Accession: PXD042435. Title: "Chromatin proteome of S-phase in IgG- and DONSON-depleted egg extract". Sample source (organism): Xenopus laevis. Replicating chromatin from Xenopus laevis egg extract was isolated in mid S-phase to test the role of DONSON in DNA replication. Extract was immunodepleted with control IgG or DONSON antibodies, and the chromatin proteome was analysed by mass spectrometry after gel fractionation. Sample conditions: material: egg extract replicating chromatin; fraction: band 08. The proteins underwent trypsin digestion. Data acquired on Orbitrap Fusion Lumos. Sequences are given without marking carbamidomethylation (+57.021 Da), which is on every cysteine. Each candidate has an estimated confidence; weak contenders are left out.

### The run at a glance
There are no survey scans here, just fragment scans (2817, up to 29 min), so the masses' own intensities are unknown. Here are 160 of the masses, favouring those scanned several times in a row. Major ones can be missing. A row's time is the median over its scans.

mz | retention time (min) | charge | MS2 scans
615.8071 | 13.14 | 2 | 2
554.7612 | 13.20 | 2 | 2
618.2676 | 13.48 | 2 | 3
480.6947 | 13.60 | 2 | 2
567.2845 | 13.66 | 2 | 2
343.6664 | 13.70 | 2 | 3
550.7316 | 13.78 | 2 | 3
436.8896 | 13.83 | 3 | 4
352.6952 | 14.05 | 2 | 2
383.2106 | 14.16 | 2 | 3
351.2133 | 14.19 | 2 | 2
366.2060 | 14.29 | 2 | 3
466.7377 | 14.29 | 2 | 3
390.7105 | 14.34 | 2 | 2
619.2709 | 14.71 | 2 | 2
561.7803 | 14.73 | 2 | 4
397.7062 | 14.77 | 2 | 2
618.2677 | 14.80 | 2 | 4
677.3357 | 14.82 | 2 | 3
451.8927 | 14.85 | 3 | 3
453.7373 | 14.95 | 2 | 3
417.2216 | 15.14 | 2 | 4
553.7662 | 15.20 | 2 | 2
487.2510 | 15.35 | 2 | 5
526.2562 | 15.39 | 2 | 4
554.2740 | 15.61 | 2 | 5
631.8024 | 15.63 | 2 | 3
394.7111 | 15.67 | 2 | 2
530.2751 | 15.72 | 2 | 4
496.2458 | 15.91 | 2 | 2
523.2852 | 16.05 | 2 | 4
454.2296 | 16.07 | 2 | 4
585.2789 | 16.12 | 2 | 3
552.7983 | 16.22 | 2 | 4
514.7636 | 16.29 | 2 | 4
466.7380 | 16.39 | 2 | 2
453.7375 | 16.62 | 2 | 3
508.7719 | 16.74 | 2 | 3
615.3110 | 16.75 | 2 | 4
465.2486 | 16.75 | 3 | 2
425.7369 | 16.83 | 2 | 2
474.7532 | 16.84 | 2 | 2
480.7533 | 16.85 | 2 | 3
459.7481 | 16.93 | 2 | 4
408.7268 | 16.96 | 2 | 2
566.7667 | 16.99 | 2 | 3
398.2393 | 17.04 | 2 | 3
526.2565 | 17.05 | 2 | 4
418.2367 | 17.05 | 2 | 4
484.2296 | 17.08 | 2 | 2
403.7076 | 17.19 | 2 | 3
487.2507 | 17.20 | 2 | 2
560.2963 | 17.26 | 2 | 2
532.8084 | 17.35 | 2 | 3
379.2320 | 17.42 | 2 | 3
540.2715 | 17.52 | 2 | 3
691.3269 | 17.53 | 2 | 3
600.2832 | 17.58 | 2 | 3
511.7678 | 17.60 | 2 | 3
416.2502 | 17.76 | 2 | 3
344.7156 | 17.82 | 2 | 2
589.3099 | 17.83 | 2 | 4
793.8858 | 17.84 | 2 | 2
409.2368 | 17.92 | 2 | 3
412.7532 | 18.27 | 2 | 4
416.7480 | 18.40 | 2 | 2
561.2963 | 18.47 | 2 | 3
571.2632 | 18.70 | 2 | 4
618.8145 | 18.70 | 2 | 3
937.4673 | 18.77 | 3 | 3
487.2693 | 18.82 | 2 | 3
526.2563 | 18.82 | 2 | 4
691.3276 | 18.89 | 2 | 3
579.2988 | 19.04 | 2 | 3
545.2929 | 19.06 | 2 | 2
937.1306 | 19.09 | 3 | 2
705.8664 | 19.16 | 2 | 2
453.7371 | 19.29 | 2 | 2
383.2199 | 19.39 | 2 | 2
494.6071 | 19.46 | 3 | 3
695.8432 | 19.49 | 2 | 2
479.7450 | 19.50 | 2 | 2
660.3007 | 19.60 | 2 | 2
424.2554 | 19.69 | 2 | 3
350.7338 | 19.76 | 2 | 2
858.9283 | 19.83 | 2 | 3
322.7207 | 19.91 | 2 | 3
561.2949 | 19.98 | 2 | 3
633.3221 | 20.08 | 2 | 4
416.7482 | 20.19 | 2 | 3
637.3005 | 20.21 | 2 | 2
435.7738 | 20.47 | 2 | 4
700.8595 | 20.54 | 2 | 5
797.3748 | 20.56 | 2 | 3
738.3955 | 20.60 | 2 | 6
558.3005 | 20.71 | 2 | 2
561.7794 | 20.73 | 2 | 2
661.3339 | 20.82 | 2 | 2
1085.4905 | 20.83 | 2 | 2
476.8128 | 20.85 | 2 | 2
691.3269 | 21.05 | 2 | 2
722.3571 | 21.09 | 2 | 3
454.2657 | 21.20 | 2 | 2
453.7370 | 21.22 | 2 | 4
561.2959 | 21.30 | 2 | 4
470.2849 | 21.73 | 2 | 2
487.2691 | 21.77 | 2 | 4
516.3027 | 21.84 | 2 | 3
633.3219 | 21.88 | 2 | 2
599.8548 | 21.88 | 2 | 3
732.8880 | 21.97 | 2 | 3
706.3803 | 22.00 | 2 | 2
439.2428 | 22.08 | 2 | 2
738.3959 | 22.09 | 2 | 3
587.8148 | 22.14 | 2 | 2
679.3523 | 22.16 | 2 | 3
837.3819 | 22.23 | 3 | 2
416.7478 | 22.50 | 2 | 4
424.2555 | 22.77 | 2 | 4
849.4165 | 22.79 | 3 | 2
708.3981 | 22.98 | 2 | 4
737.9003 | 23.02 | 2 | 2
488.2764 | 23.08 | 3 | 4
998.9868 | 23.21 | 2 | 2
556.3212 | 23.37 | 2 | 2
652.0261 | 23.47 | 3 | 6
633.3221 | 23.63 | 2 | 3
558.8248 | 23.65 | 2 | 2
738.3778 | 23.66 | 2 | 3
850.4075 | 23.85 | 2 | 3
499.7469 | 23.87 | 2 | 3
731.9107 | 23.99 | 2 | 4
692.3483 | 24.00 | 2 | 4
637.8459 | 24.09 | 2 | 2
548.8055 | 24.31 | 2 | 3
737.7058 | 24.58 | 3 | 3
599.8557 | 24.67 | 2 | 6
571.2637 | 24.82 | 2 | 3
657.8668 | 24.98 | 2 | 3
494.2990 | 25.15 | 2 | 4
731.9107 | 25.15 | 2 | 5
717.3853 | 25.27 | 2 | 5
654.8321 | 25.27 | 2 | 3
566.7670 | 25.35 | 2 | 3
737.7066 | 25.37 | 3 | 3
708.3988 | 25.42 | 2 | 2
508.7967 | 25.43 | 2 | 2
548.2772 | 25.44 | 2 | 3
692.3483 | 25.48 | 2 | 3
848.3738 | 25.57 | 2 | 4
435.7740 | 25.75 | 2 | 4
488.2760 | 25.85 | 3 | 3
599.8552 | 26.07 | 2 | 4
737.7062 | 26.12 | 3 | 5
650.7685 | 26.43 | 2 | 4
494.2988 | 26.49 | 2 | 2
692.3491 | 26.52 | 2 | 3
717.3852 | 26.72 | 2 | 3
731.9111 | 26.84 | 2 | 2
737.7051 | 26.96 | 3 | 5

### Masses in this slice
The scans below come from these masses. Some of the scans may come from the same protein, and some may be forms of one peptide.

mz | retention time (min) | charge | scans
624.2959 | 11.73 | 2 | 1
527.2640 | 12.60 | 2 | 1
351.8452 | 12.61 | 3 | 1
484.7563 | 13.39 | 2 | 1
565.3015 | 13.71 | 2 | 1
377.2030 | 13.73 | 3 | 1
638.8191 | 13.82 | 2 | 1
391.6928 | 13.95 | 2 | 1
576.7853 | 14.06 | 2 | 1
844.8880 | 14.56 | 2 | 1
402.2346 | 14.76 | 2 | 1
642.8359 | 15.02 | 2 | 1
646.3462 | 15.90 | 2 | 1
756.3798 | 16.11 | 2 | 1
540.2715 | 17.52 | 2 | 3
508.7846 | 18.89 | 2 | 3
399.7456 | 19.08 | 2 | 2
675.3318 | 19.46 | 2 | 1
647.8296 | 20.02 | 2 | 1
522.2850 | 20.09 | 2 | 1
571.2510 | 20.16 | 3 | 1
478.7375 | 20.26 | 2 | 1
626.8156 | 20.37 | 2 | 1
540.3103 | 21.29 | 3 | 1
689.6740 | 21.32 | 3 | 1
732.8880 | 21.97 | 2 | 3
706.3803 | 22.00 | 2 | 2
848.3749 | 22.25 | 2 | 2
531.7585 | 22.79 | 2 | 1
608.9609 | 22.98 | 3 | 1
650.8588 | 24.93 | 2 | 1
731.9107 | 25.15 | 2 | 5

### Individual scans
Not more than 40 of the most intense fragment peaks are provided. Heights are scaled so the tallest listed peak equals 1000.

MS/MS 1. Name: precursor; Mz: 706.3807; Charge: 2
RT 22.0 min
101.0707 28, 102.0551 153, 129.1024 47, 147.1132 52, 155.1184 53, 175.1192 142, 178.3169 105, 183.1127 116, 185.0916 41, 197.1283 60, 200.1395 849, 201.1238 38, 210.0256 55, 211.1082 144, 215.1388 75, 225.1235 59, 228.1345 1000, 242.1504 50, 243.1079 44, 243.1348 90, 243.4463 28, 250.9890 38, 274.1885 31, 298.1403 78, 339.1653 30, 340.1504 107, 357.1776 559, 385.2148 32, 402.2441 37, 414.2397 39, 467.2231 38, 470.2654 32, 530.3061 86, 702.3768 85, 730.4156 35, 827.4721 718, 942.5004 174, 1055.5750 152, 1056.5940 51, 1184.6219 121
Sequence: NLEIDPSIQQVR
ID confidence: 99%
Protein: Keratin, type II cytoskeletal 8 (P08776) (or a close relative)
Fragment assignments:
ion	m/z
Q immonium	101.07
E immonium	102.06
y1	175.12
internal SI-18	183.11
internal PS	185.09
a2	200.14
internal SI	201.12
b2-17	211.11
internal LE-28	215.14
internal LE-18	225.12
b2	228.13
internal IQ	242.15
internal LE	243.13
y2	274.19
b3-18	339.17
b3-17	340.15
b3	357.18
y3-17	385.21
y3	402.24
y7^2	414.24
b4	470.27
y4	530.31
y6	730.42
y7	827.47
y8	942.50
y9	1055.58
y10	1184.62

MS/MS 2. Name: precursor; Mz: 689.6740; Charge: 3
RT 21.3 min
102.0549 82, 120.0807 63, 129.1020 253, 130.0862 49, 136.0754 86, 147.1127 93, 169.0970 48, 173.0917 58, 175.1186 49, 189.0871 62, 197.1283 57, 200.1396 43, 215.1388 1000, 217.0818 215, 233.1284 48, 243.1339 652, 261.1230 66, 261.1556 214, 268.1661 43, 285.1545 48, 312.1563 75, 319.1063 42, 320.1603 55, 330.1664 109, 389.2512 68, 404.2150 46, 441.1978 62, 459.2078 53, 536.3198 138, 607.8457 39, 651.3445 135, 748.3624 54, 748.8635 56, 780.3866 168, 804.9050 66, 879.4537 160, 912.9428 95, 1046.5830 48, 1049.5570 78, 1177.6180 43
Sequence: LESELGNM[Oxidation]QGLVEDFKNK
ID confidence: 99%
Protein: Keratin, type II cytoskeletal 8 (P08776) (or a close relative)
Fragment assignments:
ion	m/z
E immonium	102.05
F immonium	120.08
y1-18	129.10
y1-17	130.09
y1	147.11
internal ES-28	189.09
a2	215.14
internal ES	217.08
b2	243.13
y2	261.16
internal LGN	285.15
b3-18	312.16
internal GNM[Oxidation]	319.11
b3	330.17
y3	389.25
b4-18	441.20
b4	459.21
y4	536.32
y5	651.34
y13^2	748.36
y13^2 13C	748.86
y6	780.39
y14^2	804.91
y7	879.45
y16^2	912.94
y9	1049.56
y10	1177.62

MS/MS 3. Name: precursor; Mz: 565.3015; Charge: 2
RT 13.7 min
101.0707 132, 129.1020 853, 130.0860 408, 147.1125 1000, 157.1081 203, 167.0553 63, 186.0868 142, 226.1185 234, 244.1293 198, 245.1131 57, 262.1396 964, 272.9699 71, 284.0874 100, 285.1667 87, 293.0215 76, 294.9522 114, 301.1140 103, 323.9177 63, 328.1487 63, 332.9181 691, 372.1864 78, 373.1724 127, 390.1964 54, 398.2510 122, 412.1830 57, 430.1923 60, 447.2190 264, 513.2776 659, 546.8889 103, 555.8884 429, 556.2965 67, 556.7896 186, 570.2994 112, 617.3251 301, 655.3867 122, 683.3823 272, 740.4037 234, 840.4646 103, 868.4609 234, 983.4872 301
Sequence: RQLDGLGQDK
ID confidence: 99%
Protein: Keratin, type II cytoskeletal 8 (P08776) (or a close relative)
Fragment assignments:
ion	m/z
Q immonium	101.07
y1-18	129.10
y1-17	130.09
y1	147.11
internal GQ	186.09
y2-18	244.13
y2-17	245.11
y2	262.14
b2	285.17
internal GQD	301.11
y3-18	372.19
y3-17	373.17
y3	390.20
b3	398.25
y4-17	430.19
y4	447.22
b4	513.28
p-18^2	556.30
p-17^2	556.79
b5	570.30
y6	617.33
a6	655.39
b6	683.38
b7	740.40
a8	840.46
b8	868.46
b9	983.49

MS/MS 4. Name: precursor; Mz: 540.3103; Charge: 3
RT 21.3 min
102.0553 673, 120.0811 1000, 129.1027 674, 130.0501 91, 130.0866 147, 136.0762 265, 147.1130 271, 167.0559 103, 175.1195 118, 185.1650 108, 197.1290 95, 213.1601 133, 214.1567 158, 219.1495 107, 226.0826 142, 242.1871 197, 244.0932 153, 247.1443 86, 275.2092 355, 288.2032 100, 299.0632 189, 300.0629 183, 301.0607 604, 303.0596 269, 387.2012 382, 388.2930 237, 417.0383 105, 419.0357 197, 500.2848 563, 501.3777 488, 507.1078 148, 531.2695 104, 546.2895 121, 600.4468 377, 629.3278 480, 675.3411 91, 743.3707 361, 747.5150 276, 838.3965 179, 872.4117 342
Sequence: RTELENEFVLLKK
ID confidence: 99%
Protein: Keratin, type II cytoskeletal 8 (P08776) (or a close relative)
Fragment assignments:
ion	m/z
E immonium	102.06
F immonium	120.08
y1-18	129.10
y1-17	130.09
y1	147.11
internal VL-28	185.17
internal VL	213.16
internal FV-28	219.15
internal EN-18	226.08
internal LK	242.19
internal EN	244.09
internal FV	247.14
y2	275.21
b3	387.20
y3	388.29
b4	500.28
y4	501.38
y5	600.45
b5	629.33
b6	743.37
y6	747.52
b7	872.41

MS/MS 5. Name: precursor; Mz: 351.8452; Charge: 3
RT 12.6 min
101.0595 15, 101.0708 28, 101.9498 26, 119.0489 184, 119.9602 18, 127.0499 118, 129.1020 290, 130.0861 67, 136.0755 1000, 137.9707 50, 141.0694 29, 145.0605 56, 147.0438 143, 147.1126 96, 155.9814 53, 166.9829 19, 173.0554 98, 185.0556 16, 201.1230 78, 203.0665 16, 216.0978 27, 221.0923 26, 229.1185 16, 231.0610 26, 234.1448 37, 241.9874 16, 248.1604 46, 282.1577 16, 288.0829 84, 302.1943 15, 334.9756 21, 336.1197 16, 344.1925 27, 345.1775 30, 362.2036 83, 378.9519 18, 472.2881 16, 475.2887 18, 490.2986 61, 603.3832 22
Sequence: YGDDLKNTK
ID confidence: 99%
Protein: Keratin, type II cytoskeletal 8 (P08776) (or a close relative)
Fragment assignments:
ion	m/z
y1-18	129.10
y1-17	130.09
Y immonium	136.08
internal GD-28	145.06
y1	147.11
internal GD	173.06
internal DL-28	201.12
internal DD-28	203.07
internal NT	216.10
b2	221.09
internal DL	229.12
internal DD	231.06
y2	248.16
internal GDD	288.08
y5^2	302.19
b3	336.12
y3-18	344.19
y3-17	345.18
y3	362.20
y4-18	472.29
y4	490.30
y5	603.38

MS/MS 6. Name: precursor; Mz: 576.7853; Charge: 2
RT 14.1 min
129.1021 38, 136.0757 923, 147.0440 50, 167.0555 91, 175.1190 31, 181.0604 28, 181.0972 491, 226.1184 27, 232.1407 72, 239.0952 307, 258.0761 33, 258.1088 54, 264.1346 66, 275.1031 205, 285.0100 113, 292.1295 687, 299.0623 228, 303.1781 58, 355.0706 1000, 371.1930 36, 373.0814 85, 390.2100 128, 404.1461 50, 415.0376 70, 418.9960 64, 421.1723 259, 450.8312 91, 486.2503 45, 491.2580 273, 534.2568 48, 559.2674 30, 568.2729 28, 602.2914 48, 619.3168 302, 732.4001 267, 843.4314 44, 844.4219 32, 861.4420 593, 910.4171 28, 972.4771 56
Sequence: YQELQTSAGR
ID confidence: 99%
Protein: Keratin, type II cytoskeletal 8 (P08776) (or a close relative)
Fragment assignments:
ion	m/z
Y immonium	136.08
y1	175.12
y2	232.14
internal QE	258.11
a2	264.13
b2-17	275.10
b2	292.13
y3	303.18
internal QEL	371.19
y4	390.21
b3-17	404.15
b3	421.17
y9-18^2	486.25
y5	491.26
b4	534.26
p-17^2	568.27
y6-17	602.29
y6	619.32
y7	732.40
y8-18	843.43
y8-17	844.42
y8	861.44
y9-17	972.48

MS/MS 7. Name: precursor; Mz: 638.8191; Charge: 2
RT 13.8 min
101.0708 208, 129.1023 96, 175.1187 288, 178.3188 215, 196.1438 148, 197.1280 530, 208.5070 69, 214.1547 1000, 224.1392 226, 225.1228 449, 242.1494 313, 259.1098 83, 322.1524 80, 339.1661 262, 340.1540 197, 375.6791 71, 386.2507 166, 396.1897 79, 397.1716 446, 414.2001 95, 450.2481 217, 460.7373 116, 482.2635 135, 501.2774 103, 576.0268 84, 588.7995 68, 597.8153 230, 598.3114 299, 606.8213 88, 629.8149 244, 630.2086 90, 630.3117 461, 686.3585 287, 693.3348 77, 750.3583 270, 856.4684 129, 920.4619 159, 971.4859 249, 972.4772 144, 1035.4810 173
Sequence: QLDGLGQDKM[Oxidation]R
ID confidence: 99%
Protein: Keratin, type II cytoskeletal 8 (P08776) (or a close relative)
Fragment assignments:
ion	m/z
a1	101.07
y1	175.12
a2	214.15
b2-18	224.14
b2-17	225.12
b2	242.15
y2	322.15
b3-18	339.17
b3-17	340.15
y6^2	375.68
y3-64	386.25
b4-18	396.19
b4-17	397.17
b4	414.20
y3	450.25
y8^2	460.74
y4-64	501.28
p-64^2	606.82
p-18^2	629.81
p-17^2	630.31
y6-64	686.36
y5	693.33
y6	750.36
y8-64	856.47
y8	920.46
y9-64	971.49
y9	1035.48

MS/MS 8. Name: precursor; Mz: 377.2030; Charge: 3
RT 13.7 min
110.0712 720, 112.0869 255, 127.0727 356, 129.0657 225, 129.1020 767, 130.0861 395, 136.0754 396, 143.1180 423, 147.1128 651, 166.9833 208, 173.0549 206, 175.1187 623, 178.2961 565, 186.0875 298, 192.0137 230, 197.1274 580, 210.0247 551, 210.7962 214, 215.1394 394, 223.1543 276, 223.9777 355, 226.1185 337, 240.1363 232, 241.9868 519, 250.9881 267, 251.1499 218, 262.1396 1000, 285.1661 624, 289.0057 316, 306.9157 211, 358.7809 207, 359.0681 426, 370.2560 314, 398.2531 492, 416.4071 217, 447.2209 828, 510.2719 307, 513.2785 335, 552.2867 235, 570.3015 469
Same neutral mass as scan 3, at another charge and at about the same time. Recurring here: scan 3's b2, b3, b4, b5, y1, y2 and y4.
Sequence: RQLDGLGQDK
ID confidence: 99%
Protein: Keratin, type II cytoskeletal 8 (P08776) (or a close relative)
Fragment assignments:
ion	m/z
R-17 immonium	112.09
y1-18	129.10
y1-17	130.09
y1	147.11
y2	262.14
b2	285.17
a3	370.26
b3	398.25
y4	447.22
b4	513.28
b5-18	552.29
b5	570.30

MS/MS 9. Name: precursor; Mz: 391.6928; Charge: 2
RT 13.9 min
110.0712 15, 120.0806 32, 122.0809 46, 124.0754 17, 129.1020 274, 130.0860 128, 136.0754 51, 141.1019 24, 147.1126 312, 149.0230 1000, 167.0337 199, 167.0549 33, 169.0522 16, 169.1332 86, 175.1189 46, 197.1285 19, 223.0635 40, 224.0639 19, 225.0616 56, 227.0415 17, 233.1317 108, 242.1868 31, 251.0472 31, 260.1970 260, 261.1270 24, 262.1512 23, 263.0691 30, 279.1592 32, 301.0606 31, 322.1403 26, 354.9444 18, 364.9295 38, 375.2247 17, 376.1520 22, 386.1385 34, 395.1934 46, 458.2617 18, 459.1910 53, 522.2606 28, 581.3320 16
Sequence: no reliable match

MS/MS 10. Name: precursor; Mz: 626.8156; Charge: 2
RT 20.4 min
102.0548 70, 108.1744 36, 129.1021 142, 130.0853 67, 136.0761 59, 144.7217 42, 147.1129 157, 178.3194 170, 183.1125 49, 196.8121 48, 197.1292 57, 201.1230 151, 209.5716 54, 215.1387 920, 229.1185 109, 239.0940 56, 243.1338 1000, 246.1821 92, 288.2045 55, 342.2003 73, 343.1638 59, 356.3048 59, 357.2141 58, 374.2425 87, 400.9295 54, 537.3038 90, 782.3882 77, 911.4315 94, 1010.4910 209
Sequence: LEVENMYQVK
ID confidence: 99%
Protein: Keratin, type II cytoskeletal 8 (P08776) (or a close relative)
Fragment assignments:
ion	m/z
E immonium	102.05
y1-18	129.10
y1-17	130.09
Y immonium	136.08
y1	147.11
internal EV-28	201.12
a2	215.14
internal EV	229.12
b2	243.13
y2	246.18
b3	342.20
internal VEN	343.16
y3-17	357.21
y3	374.24
y4	537.30
y6	782.39
y7	911.43
y8	1010.49

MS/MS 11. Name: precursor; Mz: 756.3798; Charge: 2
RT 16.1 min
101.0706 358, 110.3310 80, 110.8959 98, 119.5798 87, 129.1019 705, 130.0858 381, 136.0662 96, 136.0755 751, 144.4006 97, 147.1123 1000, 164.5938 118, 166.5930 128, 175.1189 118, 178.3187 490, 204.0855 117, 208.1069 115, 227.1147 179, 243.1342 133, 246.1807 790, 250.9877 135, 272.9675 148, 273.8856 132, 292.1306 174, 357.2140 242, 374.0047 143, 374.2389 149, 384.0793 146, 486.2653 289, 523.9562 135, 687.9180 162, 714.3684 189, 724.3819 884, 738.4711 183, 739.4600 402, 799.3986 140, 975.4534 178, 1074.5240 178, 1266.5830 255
Against scan 10, this peptide measures about 259.13 Da heavier. Recurring here: that scan's y1, y2 and y3.
Sequence: SRLEVENM[Oxidation]YQVK
ID confidence: 99%
Protein: Keratin, type II cytoskeletal 8 (P08776) (or a close relative)
Fragment assignments:
ion	m/z
Q immonium	101.07
y1-18	129.10
y1-17	130.09
Y immonium	136.08
y1	147.11
b2-17	227.11
internal LE	243.13
y2	246.18
internal YQ	292.13
y3-17	357.21
y3	374.24
b4	486.27
p-64^2	724.38
b8	975.45
b9-64	1074.52
b10	1266.58

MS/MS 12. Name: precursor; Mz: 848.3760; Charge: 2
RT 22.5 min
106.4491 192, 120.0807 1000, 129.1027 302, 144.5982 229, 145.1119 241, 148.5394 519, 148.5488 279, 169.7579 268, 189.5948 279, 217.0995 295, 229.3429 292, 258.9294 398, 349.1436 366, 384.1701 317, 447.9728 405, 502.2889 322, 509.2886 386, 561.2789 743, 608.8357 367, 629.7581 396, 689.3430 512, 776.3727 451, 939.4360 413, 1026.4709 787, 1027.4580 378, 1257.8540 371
Sequence: SGGFSSFSYSGAPMASR
ID confidence: 90%
Protein: Keratin, type II cytoskeletal 8 (P08776) (or a close relative)
Fragment assignments:
ion	m/z
F immonium	120.08
y5	561.28
y7	689.34
y8	776.37
y9	939.44
y10	1026.47

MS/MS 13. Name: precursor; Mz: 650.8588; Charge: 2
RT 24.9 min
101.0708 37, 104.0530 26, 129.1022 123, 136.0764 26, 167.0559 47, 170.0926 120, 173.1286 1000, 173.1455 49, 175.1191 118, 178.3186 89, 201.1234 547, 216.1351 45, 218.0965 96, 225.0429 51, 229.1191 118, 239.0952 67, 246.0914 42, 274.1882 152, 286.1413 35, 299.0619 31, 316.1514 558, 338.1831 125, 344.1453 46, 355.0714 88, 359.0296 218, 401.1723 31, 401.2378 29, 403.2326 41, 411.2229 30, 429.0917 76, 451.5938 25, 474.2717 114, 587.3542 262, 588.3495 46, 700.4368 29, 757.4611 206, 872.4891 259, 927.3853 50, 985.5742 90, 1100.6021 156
Sequence: SLDLDGIIAEVR
ID confidence: 99%
Protein: Keratin, type II cytoskeletal 8 (P08776) (or a close relative)
Fragment assignments:
ion	m/z
a2	173.13
y1	175.12
b2	201.12
internal LD	229.12
y2	274.19
internal LDG	286.14
b3	316.15
internal DLD	344.15
internal DLDG	401.17
y3	403.23
b4-18	411.22
y4	474.27
y5	587.35
y6	700.44
y7	757.46
y8	872.49
y9	985.57
y10	1100.60

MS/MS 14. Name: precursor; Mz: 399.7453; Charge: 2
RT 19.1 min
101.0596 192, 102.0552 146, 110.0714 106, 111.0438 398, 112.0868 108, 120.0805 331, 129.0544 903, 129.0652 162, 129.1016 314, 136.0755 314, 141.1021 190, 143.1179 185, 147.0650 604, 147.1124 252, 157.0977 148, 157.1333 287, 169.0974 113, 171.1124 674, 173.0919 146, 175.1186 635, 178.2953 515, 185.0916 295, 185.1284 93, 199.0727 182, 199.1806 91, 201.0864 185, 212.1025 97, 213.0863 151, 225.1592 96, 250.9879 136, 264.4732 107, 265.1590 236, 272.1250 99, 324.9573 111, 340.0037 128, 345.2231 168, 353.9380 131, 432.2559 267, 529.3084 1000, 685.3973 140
Sequence: LGVPSIGR
ID confidence: 90%
Protein: Hypermethylated in cancer 1 protein (hic2.L, A0A8J0UNR0)
Fragment assignments:
ion	m/z
R-17 immonium	112.09
a2	143.12
b2	171.11
y1	175.12
y5^2	265.16
y3	345.22
y4	432.26
y5	529.31
y7	685.40

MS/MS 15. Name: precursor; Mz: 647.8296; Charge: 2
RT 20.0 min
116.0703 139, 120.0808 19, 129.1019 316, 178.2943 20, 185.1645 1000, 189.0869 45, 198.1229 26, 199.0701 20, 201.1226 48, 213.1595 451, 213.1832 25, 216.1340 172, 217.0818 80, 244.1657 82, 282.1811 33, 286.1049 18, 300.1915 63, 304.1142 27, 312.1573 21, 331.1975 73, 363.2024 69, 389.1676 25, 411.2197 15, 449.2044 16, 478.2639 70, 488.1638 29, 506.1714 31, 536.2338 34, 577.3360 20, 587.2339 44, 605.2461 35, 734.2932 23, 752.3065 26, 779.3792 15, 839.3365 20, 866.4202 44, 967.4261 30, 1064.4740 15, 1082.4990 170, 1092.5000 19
Sequence: VLSESSDVFSKP
ID confidence: 99%
Protein: Keratin, type II cytoskeletal 8 (P08776) (or a close relative)
Fragment assignments:
ion	m/z
y1	116.07
F immonium	120.08
a2	185.16
internal SE-28	189.09
internal SK-18	198.12
internal SE-18	199.07
internal LS	201.12
b2	213.16
internal SK	216.13
internal SE	217.08
y2	244.17
b3-18	282.18
internal SES-18	286.10
b3	300.19
internal SES	304.11
y3	331.20
internal FSK	363.20
internal SSDV	389.17
b4-18	411.22
internal SDVF	449.20
y4	478.26
y5	577.34
y8	866.42
y10	1082.50

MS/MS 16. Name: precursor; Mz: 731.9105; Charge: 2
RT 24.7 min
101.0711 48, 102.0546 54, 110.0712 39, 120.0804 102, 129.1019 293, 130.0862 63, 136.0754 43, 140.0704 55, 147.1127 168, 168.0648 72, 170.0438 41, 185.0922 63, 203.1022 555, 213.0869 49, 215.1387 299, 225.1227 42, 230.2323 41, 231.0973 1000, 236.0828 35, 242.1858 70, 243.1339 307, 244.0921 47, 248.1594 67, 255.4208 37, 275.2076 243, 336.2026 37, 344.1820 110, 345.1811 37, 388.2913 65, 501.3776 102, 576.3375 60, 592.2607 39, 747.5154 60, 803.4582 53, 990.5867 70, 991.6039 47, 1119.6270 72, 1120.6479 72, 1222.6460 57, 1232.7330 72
Against scan 4, this peptide measures about 156.10 Da lighter. The peaks in common include scan 4's y1, y2, y3, y4 and y6. Shifted by that mass: that scan's b3 to 231.10 (b2 here), b4 to 344.18 (b3 here).
Sequence: TELENEFVLLKK
ID confidence: 99%
Protein: Keratin, type II cytoskeletal 8 (P08776) (or a close relative)
Fragment assignments:
ion	m/z
E immonium	102.05
F immonium	120.08
y1-18	129.10
y1-17	130.09
y1	147.11
a2	203.10
b2-18	213.09
internal EL-28	215.14
internal EL-18	225.12
b2	231.10
internal LK	242.19
internal EL	243.13
internal EN	244.09
y2	275.21
b3	344.18
y3	388.29
y4	501.38
y6	747.52
y8	990.59
y9	1119.63
y10	1232.73

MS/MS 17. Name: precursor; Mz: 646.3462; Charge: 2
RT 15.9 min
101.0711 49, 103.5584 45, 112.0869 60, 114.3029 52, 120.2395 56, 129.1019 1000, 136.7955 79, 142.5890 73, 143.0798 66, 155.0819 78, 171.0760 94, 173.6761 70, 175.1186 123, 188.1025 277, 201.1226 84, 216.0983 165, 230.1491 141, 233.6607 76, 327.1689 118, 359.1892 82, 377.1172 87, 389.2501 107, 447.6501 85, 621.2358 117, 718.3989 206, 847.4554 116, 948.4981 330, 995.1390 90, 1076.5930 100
Sequence: NTKTEISELTR
ID confidence: 99%
Protein: Keratin, type II cytoskeletal 8 (P08776) (or a close relative)
Fragment assignments:
ion	m/z
R-17 immonium	112.09
y1	175.12
a2	188.10
b2	216.10
b3-17	327.17
internal KTE	359.19
y3	389.25
y7	847.46
y8	948.50
y9	1076.59

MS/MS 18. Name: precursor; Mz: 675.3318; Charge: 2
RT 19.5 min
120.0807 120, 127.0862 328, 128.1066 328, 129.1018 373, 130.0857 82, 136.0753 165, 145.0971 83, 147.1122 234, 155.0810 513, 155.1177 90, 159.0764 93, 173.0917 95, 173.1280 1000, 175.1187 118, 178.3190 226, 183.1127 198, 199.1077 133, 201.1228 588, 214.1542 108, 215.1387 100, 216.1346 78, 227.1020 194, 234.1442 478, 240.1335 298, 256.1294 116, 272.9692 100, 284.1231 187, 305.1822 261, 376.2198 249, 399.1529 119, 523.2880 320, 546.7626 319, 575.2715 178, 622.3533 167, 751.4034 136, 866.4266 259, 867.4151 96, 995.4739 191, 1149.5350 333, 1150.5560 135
Sequence: VTGPEDEVFAASK
ID confidence: 99%
Protein: a variant or close relative of Hypermethylated in cancer 1 protein (hic2.L, A0A8J0UNR0)
Fragment assignments:
ion	m/z
F immonium	120.08
internal GP-28	127.09
y1-18	129.10
y1-17	130.09
y1	147.11
internal GP	155.08
internal TG	159.08
a2	173.13
b2-18	183.11
internal PE-28	199.11
b2	201.12
y2-18	216.13
internal PE	227.10
y2	234.14
b3-18	240.13
internal TGP	256.13
internal GPE	284.12
y3	305.18
y4	376.22
internal GPED	399.15
y5	523.29
y10^2	546.76
y11^2	575.27
y6	622.35
y7	751.40
y8	866.43
y9	995.47
y11	1149.54

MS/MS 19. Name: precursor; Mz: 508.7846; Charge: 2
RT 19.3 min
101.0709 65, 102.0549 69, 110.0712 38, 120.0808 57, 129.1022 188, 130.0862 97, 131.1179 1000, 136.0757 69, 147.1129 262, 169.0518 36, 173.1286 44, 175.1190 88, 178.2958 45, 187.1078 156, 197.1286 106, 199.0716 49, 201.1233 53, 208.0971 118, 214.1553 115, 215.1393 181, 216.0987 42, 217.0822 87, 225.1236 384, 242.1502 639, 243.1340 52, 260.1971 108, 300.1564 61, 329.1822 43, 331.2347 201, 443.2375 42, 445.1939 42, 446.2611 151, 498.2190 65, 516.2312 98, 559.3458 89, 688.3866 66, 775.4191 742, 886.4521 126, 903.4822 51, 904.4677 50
Sequence: LQSEIDALK
ID confidence: 99%
Protein: Keratin, type II cytoskeletal 8 (P08776) (or a close relative)
Fragment assignments:
ion	m/z
Q immonium	101.07
E immonium	102.05
y1-18	129.10
y1-17	130.09
y1	147.11
internal SE-18	199.07
a2	214.16
internal EI-28	215.14
internal QS	216.10
internal SE	217.08
b2-17	225.12
b2	242.15
internal EI	243.13
y2	260.20
internal IDA	300.16
b3	329.18
y3	331.23
y8-18^2	443.24
internal SEID	445.19
y4	446.26
y5	559.35
y6	688.39
y7	775.42
y8-17	886.45
y8	903.48

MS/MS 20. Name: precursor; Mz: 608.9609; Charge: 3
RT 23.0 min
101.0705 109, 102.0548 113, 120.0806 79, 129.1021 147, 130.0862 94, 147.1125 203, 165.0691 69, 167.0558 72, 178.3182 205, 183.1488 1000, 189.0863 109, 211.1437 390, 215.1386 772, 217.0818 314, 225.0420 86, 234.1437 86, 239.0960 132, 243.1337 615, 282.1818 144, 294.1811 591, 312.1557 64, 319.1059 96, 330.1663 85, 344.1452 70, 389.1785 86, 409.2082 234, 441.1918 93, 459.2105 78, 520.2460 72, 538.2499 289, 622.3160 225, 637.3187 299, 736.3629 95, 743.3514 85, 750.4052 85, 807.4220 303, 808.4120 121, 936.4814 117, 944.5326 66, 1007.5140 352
Relative to scan 2, this peptide measures about 242.14 Da lighter. Shared peaks include scan 2's b2, b3, b4 and y1. Moved by the same mass: that scan's y4 to 294.18 (y2 here), y5 to 409.21 (y3 here), y6 to 538.25 (y4 here), y7 to 637.32 (y5 here), y9 to 807.42 (y7 here).
Sequence: LESELGNM[Oxidation]QGLVEDFK
ID confidence: 99%
Protein: Keratin, type II cytoskeletal 8 (P08776) (or a close relative)
Fragment assignments:
ion	m/z
Q immonium	101.07
E immonium	102.05
F immonium	120.08
y1-18	129.10
y1-17	130.09
y1	147.11
internal ES-28	189.09
a2	215.14
internal ES	217.08
b2	243.13
y2	294.18
b3-18	312.16
internal GNM[Oxidation]	319.11
b3	330.17
internal VED	344.15
y3	409.21
b4	459.21
y4	538.25
y5	637.32
b7	743.35
y6	750.41
y7	807.42

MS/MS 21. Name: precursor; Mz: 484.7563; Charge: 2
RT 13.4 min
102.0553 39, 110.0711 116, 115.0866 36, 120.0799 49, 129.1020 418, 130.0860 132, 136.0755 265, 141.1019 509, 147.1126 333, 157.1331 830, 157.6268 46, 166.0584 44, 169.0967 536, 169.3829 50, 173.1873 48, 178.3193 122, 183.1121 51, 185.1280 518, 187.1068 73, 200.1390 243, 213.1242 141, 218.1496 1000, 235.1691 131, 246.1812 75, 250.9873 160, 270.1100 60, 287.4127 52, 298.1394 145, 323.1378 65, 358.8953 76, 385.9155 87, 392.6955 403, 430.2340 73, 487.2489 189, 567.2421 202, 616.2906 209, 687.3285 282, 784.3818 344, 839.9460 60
Sequence: IAPAEGPDAK
ID confidence: 99%
Protein: Insulin-like growth factor 2 mRNA-binding protein 3-A (igf2bp3-a, O73932) (or a close relative)
Fragment assignments:
ion	m/z
E immonium	102.06
y1-18	129.10
y1-17	130.09
internal AP-28	141.10
y1	147.11
a2	157.13
internal AP	169.10
b2	185.13
y2-18	200.14
y2	218.15
internal GPD	270.11
internal PAE	298.14
y8^2	392.70
y5	487.25
internal PAEGPD	567.24
y6	616.29
y7	687.33
y8	784.38

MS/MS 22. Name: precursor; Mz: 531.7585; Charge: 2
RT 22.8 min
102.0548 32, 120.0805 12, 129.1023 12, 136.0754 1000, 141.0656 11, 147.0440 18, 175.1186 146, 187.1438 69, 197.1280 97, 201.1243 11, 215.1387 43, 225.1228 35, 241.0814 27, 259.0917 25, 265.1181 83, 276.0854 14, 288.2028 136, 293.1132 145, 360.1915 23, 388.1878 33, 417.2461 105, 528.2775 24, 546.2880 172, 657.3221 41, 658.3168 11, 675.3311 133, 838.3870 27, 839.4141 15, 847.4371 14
Sequence: [Gln->pyro-Glu]-QLYEEELR
ID confidence: 50%
Not ruled out: [Gln->pyro-Glu]-QLYEEEIR (50%)
I/L variants: identical fragment masses.
Protein: Keratin, type II cytoskeletal 8 (P08776) (or a close relative)
Fragment assignments, assuming the first:
ion	m/z
E immonium	102.05
Y immonium	136.08
y1	175.12
a2	197.13
b2	225.12
internal EE-18	241.08
internal EE	259.09
internal YE-28	265.12
y2	288.20
internal YE	293.11
a3	360.19
b3	388.19
y3	417.25
y4-18	528.28
y4	546.29
y5-18	657.32
y5	675.33
y6	838.39

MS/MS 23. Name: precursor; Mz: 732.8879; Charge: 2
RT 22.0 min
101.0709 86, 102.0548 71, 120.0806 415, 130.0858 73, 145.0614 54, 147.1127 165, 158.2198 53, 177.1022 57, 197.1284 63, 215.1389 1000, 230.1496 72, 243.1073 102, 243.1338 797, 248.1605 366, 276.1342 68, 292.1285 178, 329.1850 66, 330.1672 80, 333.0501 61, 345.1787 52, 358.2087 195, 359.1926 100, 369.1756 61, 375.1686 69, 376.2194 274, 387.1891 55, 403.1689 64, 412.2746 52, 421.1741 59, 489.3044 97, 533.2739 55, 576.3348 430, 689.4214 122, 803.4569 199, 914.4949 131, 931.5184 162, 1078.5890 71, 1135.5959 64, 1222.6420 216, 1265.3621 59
Sequence: LESGFQNLSIQTK
ID confidence: 99%
Protein: Keratin, type II cytoskeletal 8 (P08776) (or a close relative)
Fragment assignments:
ion	m/z
Q immonium	101.07
E immonium	102.05
F immonium	120.08
y1-17	130.09
internal SG	145.06
y1	147.11
a2	215.14
y2-18	230.15
internal QN	243.11
b2	243.13
y2	248.16
internal FQ	276.13
internal SGF	292.13
b3	330.17
y3-18	358.21
y3-17	359.19
b4-18	369.18
y3	376.22
b4	387.19
internal ESGF	421.17
y4	489.30
y5	576.33
y6	689.42
y7	803.46
y8-17	914.49
y8	931.52
y9	1078.59
y11	1222.64

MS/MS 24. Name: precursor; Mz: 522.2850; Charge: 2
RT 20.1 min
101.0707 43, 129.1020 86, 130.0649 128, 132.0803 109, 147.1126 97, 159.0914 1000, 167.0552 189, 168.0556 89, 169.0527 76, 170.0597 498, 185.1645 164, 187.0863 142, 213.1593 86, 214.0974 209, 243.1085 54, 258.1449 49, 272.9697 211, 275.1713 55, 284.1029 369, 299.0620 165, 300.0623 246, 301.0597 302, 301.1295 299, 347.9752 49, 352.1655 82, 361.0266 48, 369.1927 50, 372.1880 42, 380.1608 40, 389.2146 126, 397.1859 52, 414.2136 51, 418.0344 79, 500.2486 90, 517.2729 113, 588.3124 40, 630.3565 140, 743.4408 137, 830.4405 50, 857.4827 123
Sequence: WNLLQNQK
ID confidence: 99%
Protein: Keratin, type II cytoskeletal 8 (P08776) (or a close relative)
Fragment assignments:
ion	m/z
Q immonium	101.07
y1-18	129.10
y1	147.11
W immonium	159.09
internal QN	243.11
y2-17	258.14
y2	275.17
b2-17	284.10
b2	301.13
y3-17	372.19
y3	389.21
b3-17	397.19
b3	414.21
y4-17	500.25
y4	517.27
y5	630.36
y6	743.44
y7	857.48

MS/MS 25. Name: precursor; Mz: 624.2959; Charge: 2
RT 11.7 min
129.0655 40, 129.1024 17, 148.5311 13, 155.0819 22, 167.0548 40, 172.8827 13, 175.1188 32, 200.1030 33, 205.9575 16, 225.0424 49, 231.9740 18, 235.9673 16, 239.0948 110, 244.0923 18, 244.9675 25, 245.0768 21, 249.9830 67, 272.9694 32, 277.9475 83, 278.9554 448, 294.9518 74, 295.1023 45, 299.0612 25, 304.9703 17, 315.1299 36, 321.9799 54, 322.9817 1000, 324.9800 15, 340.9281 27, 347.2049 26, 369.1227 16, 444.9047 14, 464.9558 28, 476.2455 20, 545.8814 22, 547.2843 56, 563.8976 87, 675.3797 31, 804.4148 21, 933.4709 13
Sequence: AGADEEKAETAR
ID confidence: 90%
Protein: T-complex protein 1 subunit beta (cct2.S, Q8AVB7)
Fragment assignments:
ion	m/z
b2	129.07
y1	175.12
b3	200.10
b4	315.13
y3	347.20
y4	476.25
y5	547.28
y6	675.38
y7	804.41
y8	933.47

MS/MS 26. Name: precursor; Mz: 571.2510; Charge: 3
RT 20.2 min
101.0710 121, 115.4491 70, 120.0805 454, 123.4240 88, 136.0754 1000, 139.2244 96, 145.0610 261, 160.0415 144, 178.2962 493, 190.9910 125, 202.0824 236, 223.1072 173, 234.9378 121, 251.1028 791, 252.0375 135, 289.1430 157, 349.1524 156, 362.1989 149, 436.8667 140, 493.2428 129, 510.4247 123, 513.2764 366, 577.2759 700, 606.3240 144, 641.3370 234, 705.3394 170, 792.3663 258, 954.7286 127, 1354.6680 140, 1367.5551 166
Against scan 12, the neutral mass is about 15.99 Da heavier. Shifted by that mass: that scan's y5 to 577.28, y7 to 705.34, y8 to 792.37.
Sequence: SGGFSSFSYSGAPM[Oxidation]ASR
ID confidence: 90%
Protein: Keratin, type II cytoskeletal 8 (P08776) (or a close relative)
Fragment assignments:
ion	m/z
F immonium	120.08
Y immonium	136.08
b2	145.06
b3	202.08
internal SY-28	223.11
internal SY	251.10
y5^2	289.14
b4	349.15
y5-64	513.28
y5	577.28
y7-64	641.34
y7	705.34
y8	792.37

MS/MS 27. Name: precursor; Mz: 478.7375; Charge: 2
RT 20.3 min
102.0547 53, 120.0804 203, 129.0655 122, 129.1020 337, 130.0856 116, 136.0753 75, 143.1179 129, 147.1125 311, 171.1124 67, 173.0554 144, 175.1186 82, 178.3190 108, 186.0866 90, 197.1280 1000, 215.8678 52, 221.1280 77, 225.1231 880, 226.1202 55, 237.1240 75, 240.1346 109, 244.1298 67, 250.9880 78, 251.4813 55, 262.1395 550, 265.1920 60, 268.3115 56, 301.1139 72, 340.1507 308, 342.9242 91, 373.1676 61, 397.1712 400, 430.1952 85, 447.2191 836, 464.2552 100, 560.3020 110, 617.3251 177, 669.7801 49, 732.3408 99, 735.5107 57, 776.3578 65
Compared with scan 8, the neutral mass is about 173.13 Da lighter. The peaks in common include that scan's y1, y2 and y4. Moved by the same mass: that scan's b3 to 225.12 (b2 here), b4 to 340.15 (b3 here), b5 to 397.17 (b4 here).
Sequence: [Gln->pyro-Glu]-QLDGLGQDK
ID confidence: 99%
Protein: Keratin, type II cytoskeletal 8 (P08776) (or a close relative)
Fragment assignments:
ion	m/z
y1-18	129.10
y1-17	130.09
internal GL-28	143.12
y1	147.11
internal GL	171.11
internal DG	173.06
internal GQ	186.09
a2	197.13
b2	225.12
y2-18	244.13
y2	262.14
internal GQD	301.11
b3	340.15
y3-17	373.17
b4	397.17
y4-17	430.20
y4	447.22
y5	560.30
y6	617.33

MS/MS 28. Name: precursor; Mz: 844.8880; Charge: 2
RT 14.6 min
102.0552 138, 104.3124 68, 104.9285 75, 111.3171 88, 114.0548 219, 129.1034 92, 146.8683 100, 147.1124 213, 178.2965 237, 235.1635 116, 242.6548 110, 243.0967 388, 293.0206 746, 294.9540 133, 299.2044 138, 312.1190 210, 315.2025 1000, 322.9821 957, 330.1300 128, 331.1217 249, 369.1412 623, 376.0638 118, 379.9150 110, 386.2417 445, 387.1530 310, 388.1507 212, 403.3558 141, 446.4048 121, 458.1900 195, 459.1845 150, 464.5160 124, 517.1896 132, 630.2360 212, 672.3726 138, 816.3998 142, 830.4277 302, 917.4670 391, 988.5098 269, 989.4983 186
Sequence: [Acetyl]-AESGADGAASGTTGQAPAK
ID confidence: 99%
Protein: a variant or close relative of Ubiquilin-4 (XDRP1, Q6GN89)
Fragment assignments:
ion	m/z
E immonium	102.06
b1	114.05
y1-18	129.10
y1	147.11
b2	243.10
b3-18	312.12
y3	315.20
b3	330.13
internal SGAD	331.12
b4-18	369.14
y4	386.24
b4	387.15
b5	458.19
b7	630.24
y7	672.37
y9	830.43
y10	917.47
y11	988.51

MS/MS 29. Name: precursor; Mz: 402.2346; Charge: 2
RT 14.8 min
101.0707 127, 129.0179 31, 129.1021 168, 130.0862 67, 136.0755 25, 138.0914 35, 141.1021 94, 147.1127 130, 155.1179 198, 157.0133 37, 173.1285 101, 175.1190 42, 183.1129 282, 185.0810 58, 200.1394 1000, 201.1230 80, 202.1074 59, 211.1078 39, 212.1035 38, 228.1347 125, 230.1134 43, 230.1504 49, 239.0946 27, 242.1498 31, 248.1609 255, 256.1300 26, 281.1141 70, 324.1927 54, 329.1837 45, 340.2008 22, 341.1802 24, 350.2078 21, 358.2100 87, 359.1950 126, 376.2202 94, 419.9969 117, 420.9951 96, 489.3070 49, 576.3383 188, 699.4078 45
Against scan 23, the neutral mass is about 661.31 Da lighter. Shared peaks include scan 23's y1, y2, y3, y4 and y5.
Sequence: NLSIQTK
ID confidence: 99%
Protein: Keratin, type II cytoskeletal 8 (P08776) (or a close relative)
Fragment assignments:
ion	m/z
Q immonium	101.07
y1-18	129.10
y1-17	130.09
y1	147.11
internal LS-28	173.13
internal LS-18	183.11
a2	200.14
internal LS	201.12
b2-17	211.11
internal QT-18	212.10
b2	228.13
internal QT	230.11
y2-18	230.15
internal IQ	242.15
y2	248.16
internal SIQ	329.18
y3-18	358.21
y3-17	359.20
y3	376.22
y4	489.31
y5	576.34

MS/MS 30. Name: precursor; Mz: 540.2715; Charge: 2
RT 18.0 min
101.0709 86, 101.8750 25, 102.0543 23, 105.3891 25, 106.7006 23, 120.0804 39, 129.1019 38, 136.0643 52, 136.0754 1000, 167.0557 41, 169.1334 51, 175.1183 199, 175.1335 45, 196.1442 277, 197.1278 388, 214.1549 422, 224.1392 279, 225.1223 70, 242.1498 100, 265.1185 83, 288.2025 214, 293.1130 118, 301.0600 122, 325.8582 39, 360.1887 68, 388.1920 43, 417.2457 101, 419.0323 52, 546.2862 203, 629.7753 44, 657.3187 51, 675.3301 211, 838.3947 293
Sequence: QLYEEELR
ID confidence: 50%
Not ruled out: QLYEEEIR (50%)
I/L variants: identical fragment masses.
Protein: Keratin, type II cytoskeletal 8 (P08776) (or a close relative)
Fragment assignments, assuming the first:
ion	m/z
a1	101.07
E immonium	102.05
Y immonium	136.08
y1	175.12
a2	214.15
b2-18	224.14
b2-17	225.12
b2	242.15
internal YE-28	265.12
y2	288.20
internal YE	293.11
y3	417.25
y4	546.29
y5-18	657.32
y5	675.33
y6	838.39

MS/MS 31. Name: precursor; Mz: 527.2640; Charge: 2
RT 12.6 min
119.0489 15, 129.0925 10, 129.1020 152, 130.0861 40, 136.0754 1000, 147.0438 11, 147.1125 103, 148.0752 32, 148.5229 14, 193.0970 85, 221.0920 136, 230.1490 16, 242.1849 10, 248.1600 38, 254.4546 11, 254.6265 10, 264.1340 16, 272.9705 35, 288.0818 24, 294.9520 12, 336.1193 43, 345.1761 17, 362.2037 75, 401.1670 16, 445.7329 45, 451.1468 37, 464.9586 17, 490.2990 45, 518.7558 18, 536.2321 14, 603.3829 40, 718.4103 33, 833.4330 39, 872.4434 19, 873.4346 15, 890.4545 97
Same neutral mass as scan 5, at another charge and at about the same time. Shared peaks include that scan's b2, b3, y1, y2, y3, y4 and y5.
Sequence: YGDDLKNTK
ID confidence: 99%
Protein: Keratin, type II cytoskeletal 8 (P08776) (or a close relative)
Fragment assignments:
ion	m/z
y1-18	129.10
y1-17	130.09
Y immonium	136.08
y1	147.11
a2	193.10
b2	221.09
y2-18	230.15
internal LK	242.18
y2	248.16
internal GDD	288.08
b3	336.12
y3-17	345.18
y3	362.20
internal GDDL	401.17
y8^2	445.73
b4	451.15
y4	490.30
p-17^2	518.76
y5	603.38
y6	718.41
y7	833.43
y8-18	872.44
y8-17	873.43
y8	890.45

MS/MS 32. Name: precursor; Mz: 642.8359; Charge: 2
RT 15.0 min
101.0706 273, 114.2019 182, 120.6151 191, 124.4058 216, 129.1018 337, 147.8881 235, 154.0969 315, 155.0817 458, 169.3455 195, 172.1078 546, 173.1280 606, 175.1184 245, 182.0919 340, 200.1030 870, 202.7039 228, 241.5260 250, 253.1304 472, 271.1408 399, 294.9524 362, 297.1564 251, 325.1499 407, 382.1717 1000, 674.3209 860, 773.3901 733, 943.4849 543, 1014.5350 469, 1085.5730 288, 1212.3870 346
Sequence: QAAAGLVGQENAR
ID confidence: 99%
Protein: RuvB-like 1 (ruvbl1, Q9DE26)
Fragment assignments:
ion	m/z
a1	101.07
a2	172.11
y1	175.12
b2-18	182.09
b2	200.10
b3-18	253.13
b3	271.14
b4-17	325.15
b5-17	382.17
y6	674.32
y7	773.39
y9	943.48
y10	1014.54
y11	1085.57

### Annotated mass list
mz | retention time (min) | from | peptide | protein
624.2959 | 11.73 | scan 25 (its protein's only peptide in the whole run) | AGADEEKAETAR | cct2.S (rests on one peptide)
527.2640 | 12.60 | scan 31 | YGDDLKNTK | Keratin, type II cytoskeletal 8 (P08776) (or a close relative)
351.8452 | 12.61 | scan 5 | YGDDLKNTK | Keratin, type II cytoskeletal 8 (P08776) (or a close relative)
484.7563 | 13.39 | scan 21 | IAPAEGPDAK | igf2bp3-a (or a close relative)
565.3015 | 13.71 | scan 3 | RQLDGLGQDK | Keratin, type II cytoskeletal 8 (P08776) (or a close relative)
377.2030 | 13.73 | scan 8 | RQLDGLGQDK | Keratin, type II cytoskeletal 8 (P08776) (or a close relative)
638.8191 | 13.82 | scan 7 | QLDGLGQDKM[Oxidation]R | Keratin, type II cytoskeletal 8 (P08776) (or a close relative)
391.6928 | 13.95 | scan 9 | unknown | -
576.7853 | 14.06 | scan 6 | YQELQTSAGR | Keratin, type II cytoskeletal 8 (P08776) (or a close relative)
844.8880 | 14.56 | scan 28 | [Acetyl]-AESGADGAASGTTGQAPAK | a variant or close relative of XDRP1
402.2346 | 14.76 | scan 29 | NLSIQTK | Keratin, type II cytoskeletal 8 (P08776) (or a close relative)
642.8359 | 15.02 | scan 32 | QAAAGLVGQENAR | ruvbl1
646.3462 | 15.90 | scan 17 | NTKTEISELTR | Keratin, type II cytoskeletal 8 (P08776) (or a close relative)
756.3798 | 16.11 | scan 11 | SRLEVENM[Oxidation]YQVK | Keratin, type II cytoskeletal 8 (P08776) (or a close relative)
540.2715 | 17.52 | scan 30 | QLYEEELR (I or L uncertain) | Keratin, type II cytoskeletal 8 (P08776) (or a close relative)
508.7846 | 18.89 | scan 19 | LQSEIDALK | Keratin, type II cytoskeletal 8 (P08776) (or a close relative)
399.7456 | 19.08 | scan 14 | LGVPSIGR | hic2.L
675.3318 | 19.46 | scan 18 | VTGPEDEVFAASK | a variant or close relative of hic2.L
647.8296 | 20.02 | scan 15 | VLSESSDVFSKP | Keratin, type II cytoskeletal 8 (P08776) (or a close relative)
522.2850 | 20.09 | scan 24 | WNLLQNQK | Keratin, type II cytoskeletal 8 (P08776) (or a close relative)
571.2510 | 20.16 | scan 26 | SGGFSSFSYSGAPM[Oxidation]ASR | Keratin, type II cytoskeletal 8 (P08776) (or a close relative)
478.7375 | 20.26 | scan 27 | [Gln->pyro-Glu]-QLDGLGQDK | Keratin, type II cytoskeletal 8 (P08776) (or a close relative)
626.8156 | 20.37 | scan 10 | LEVENMYQVK | Keratin, type II cytoskeletal 8 (P08776) (or a close relative)
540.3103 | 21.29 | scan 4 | RTELENEFVLLKK | Keratin, type II cytoskeletal 8 (P08776) (or a close relative)
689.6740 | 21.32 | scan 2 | LESELGNM[Oxidation]QGLVEDFKNK | Keratin, type II cytoskeletal 8 (P08776) (or a close relative)
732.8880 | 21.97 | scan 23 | LESGFQNLSIQTK | Keratin, type II cytoskeletal 8 (P08776) (or a close relative)
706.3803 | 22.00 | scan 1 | NLEIDPSIQQVR | Keratin, type II cytoskeletal 8 (P08776) (or a close relative)
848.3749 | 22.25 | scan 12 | SGGFSSFSYSGAPMASR | Keratin, type II cytoskeletal 8 (P08776) (or a close relative)
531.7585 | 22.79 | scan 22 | [Gln->pyro-Glu]-QLYEEELR (I or L uncertain) | Keratin, type II cytoskeletal 8 (P08776) (or a close relative)
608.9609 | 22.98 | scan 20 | LESELGNM[Oxidation]QGLVEDFK | Keratin, type II cytoskeletal 8 (P08776) (or a close relative)
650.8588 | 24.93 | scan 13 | SLDLDGIIAEVR | Keratin, type II cytoskeletal 8 (P08776) (or a close relative)
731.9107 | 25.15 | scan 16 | TELENEFVLLKK | Keratin, type II cytoskeletal 8 (P08776) (or a close relative)

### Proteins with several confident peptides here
- Scans 1, 2, 3, 4, 5, 6, 7, 8, 10, 11, 12, 13, 15, 16, 17, 19, 20, 22, 23, 24, 26, 27, 29, 30 and 31: 21 peptides of Keratin, type II cytoskeletal 8 (P08776). These scans cover residues 19-35, 85-96, 131-138, 157-186, 194-206, 234-241, 261-272, 282-320, 325-333, 410-422 and 491-502 of its 502 residues.
- Scans 14 and 18: 2 peptides of Hypermethylated in cancer 1 protein (hic2.L, A0A8J0UNR0) or of its close relatives.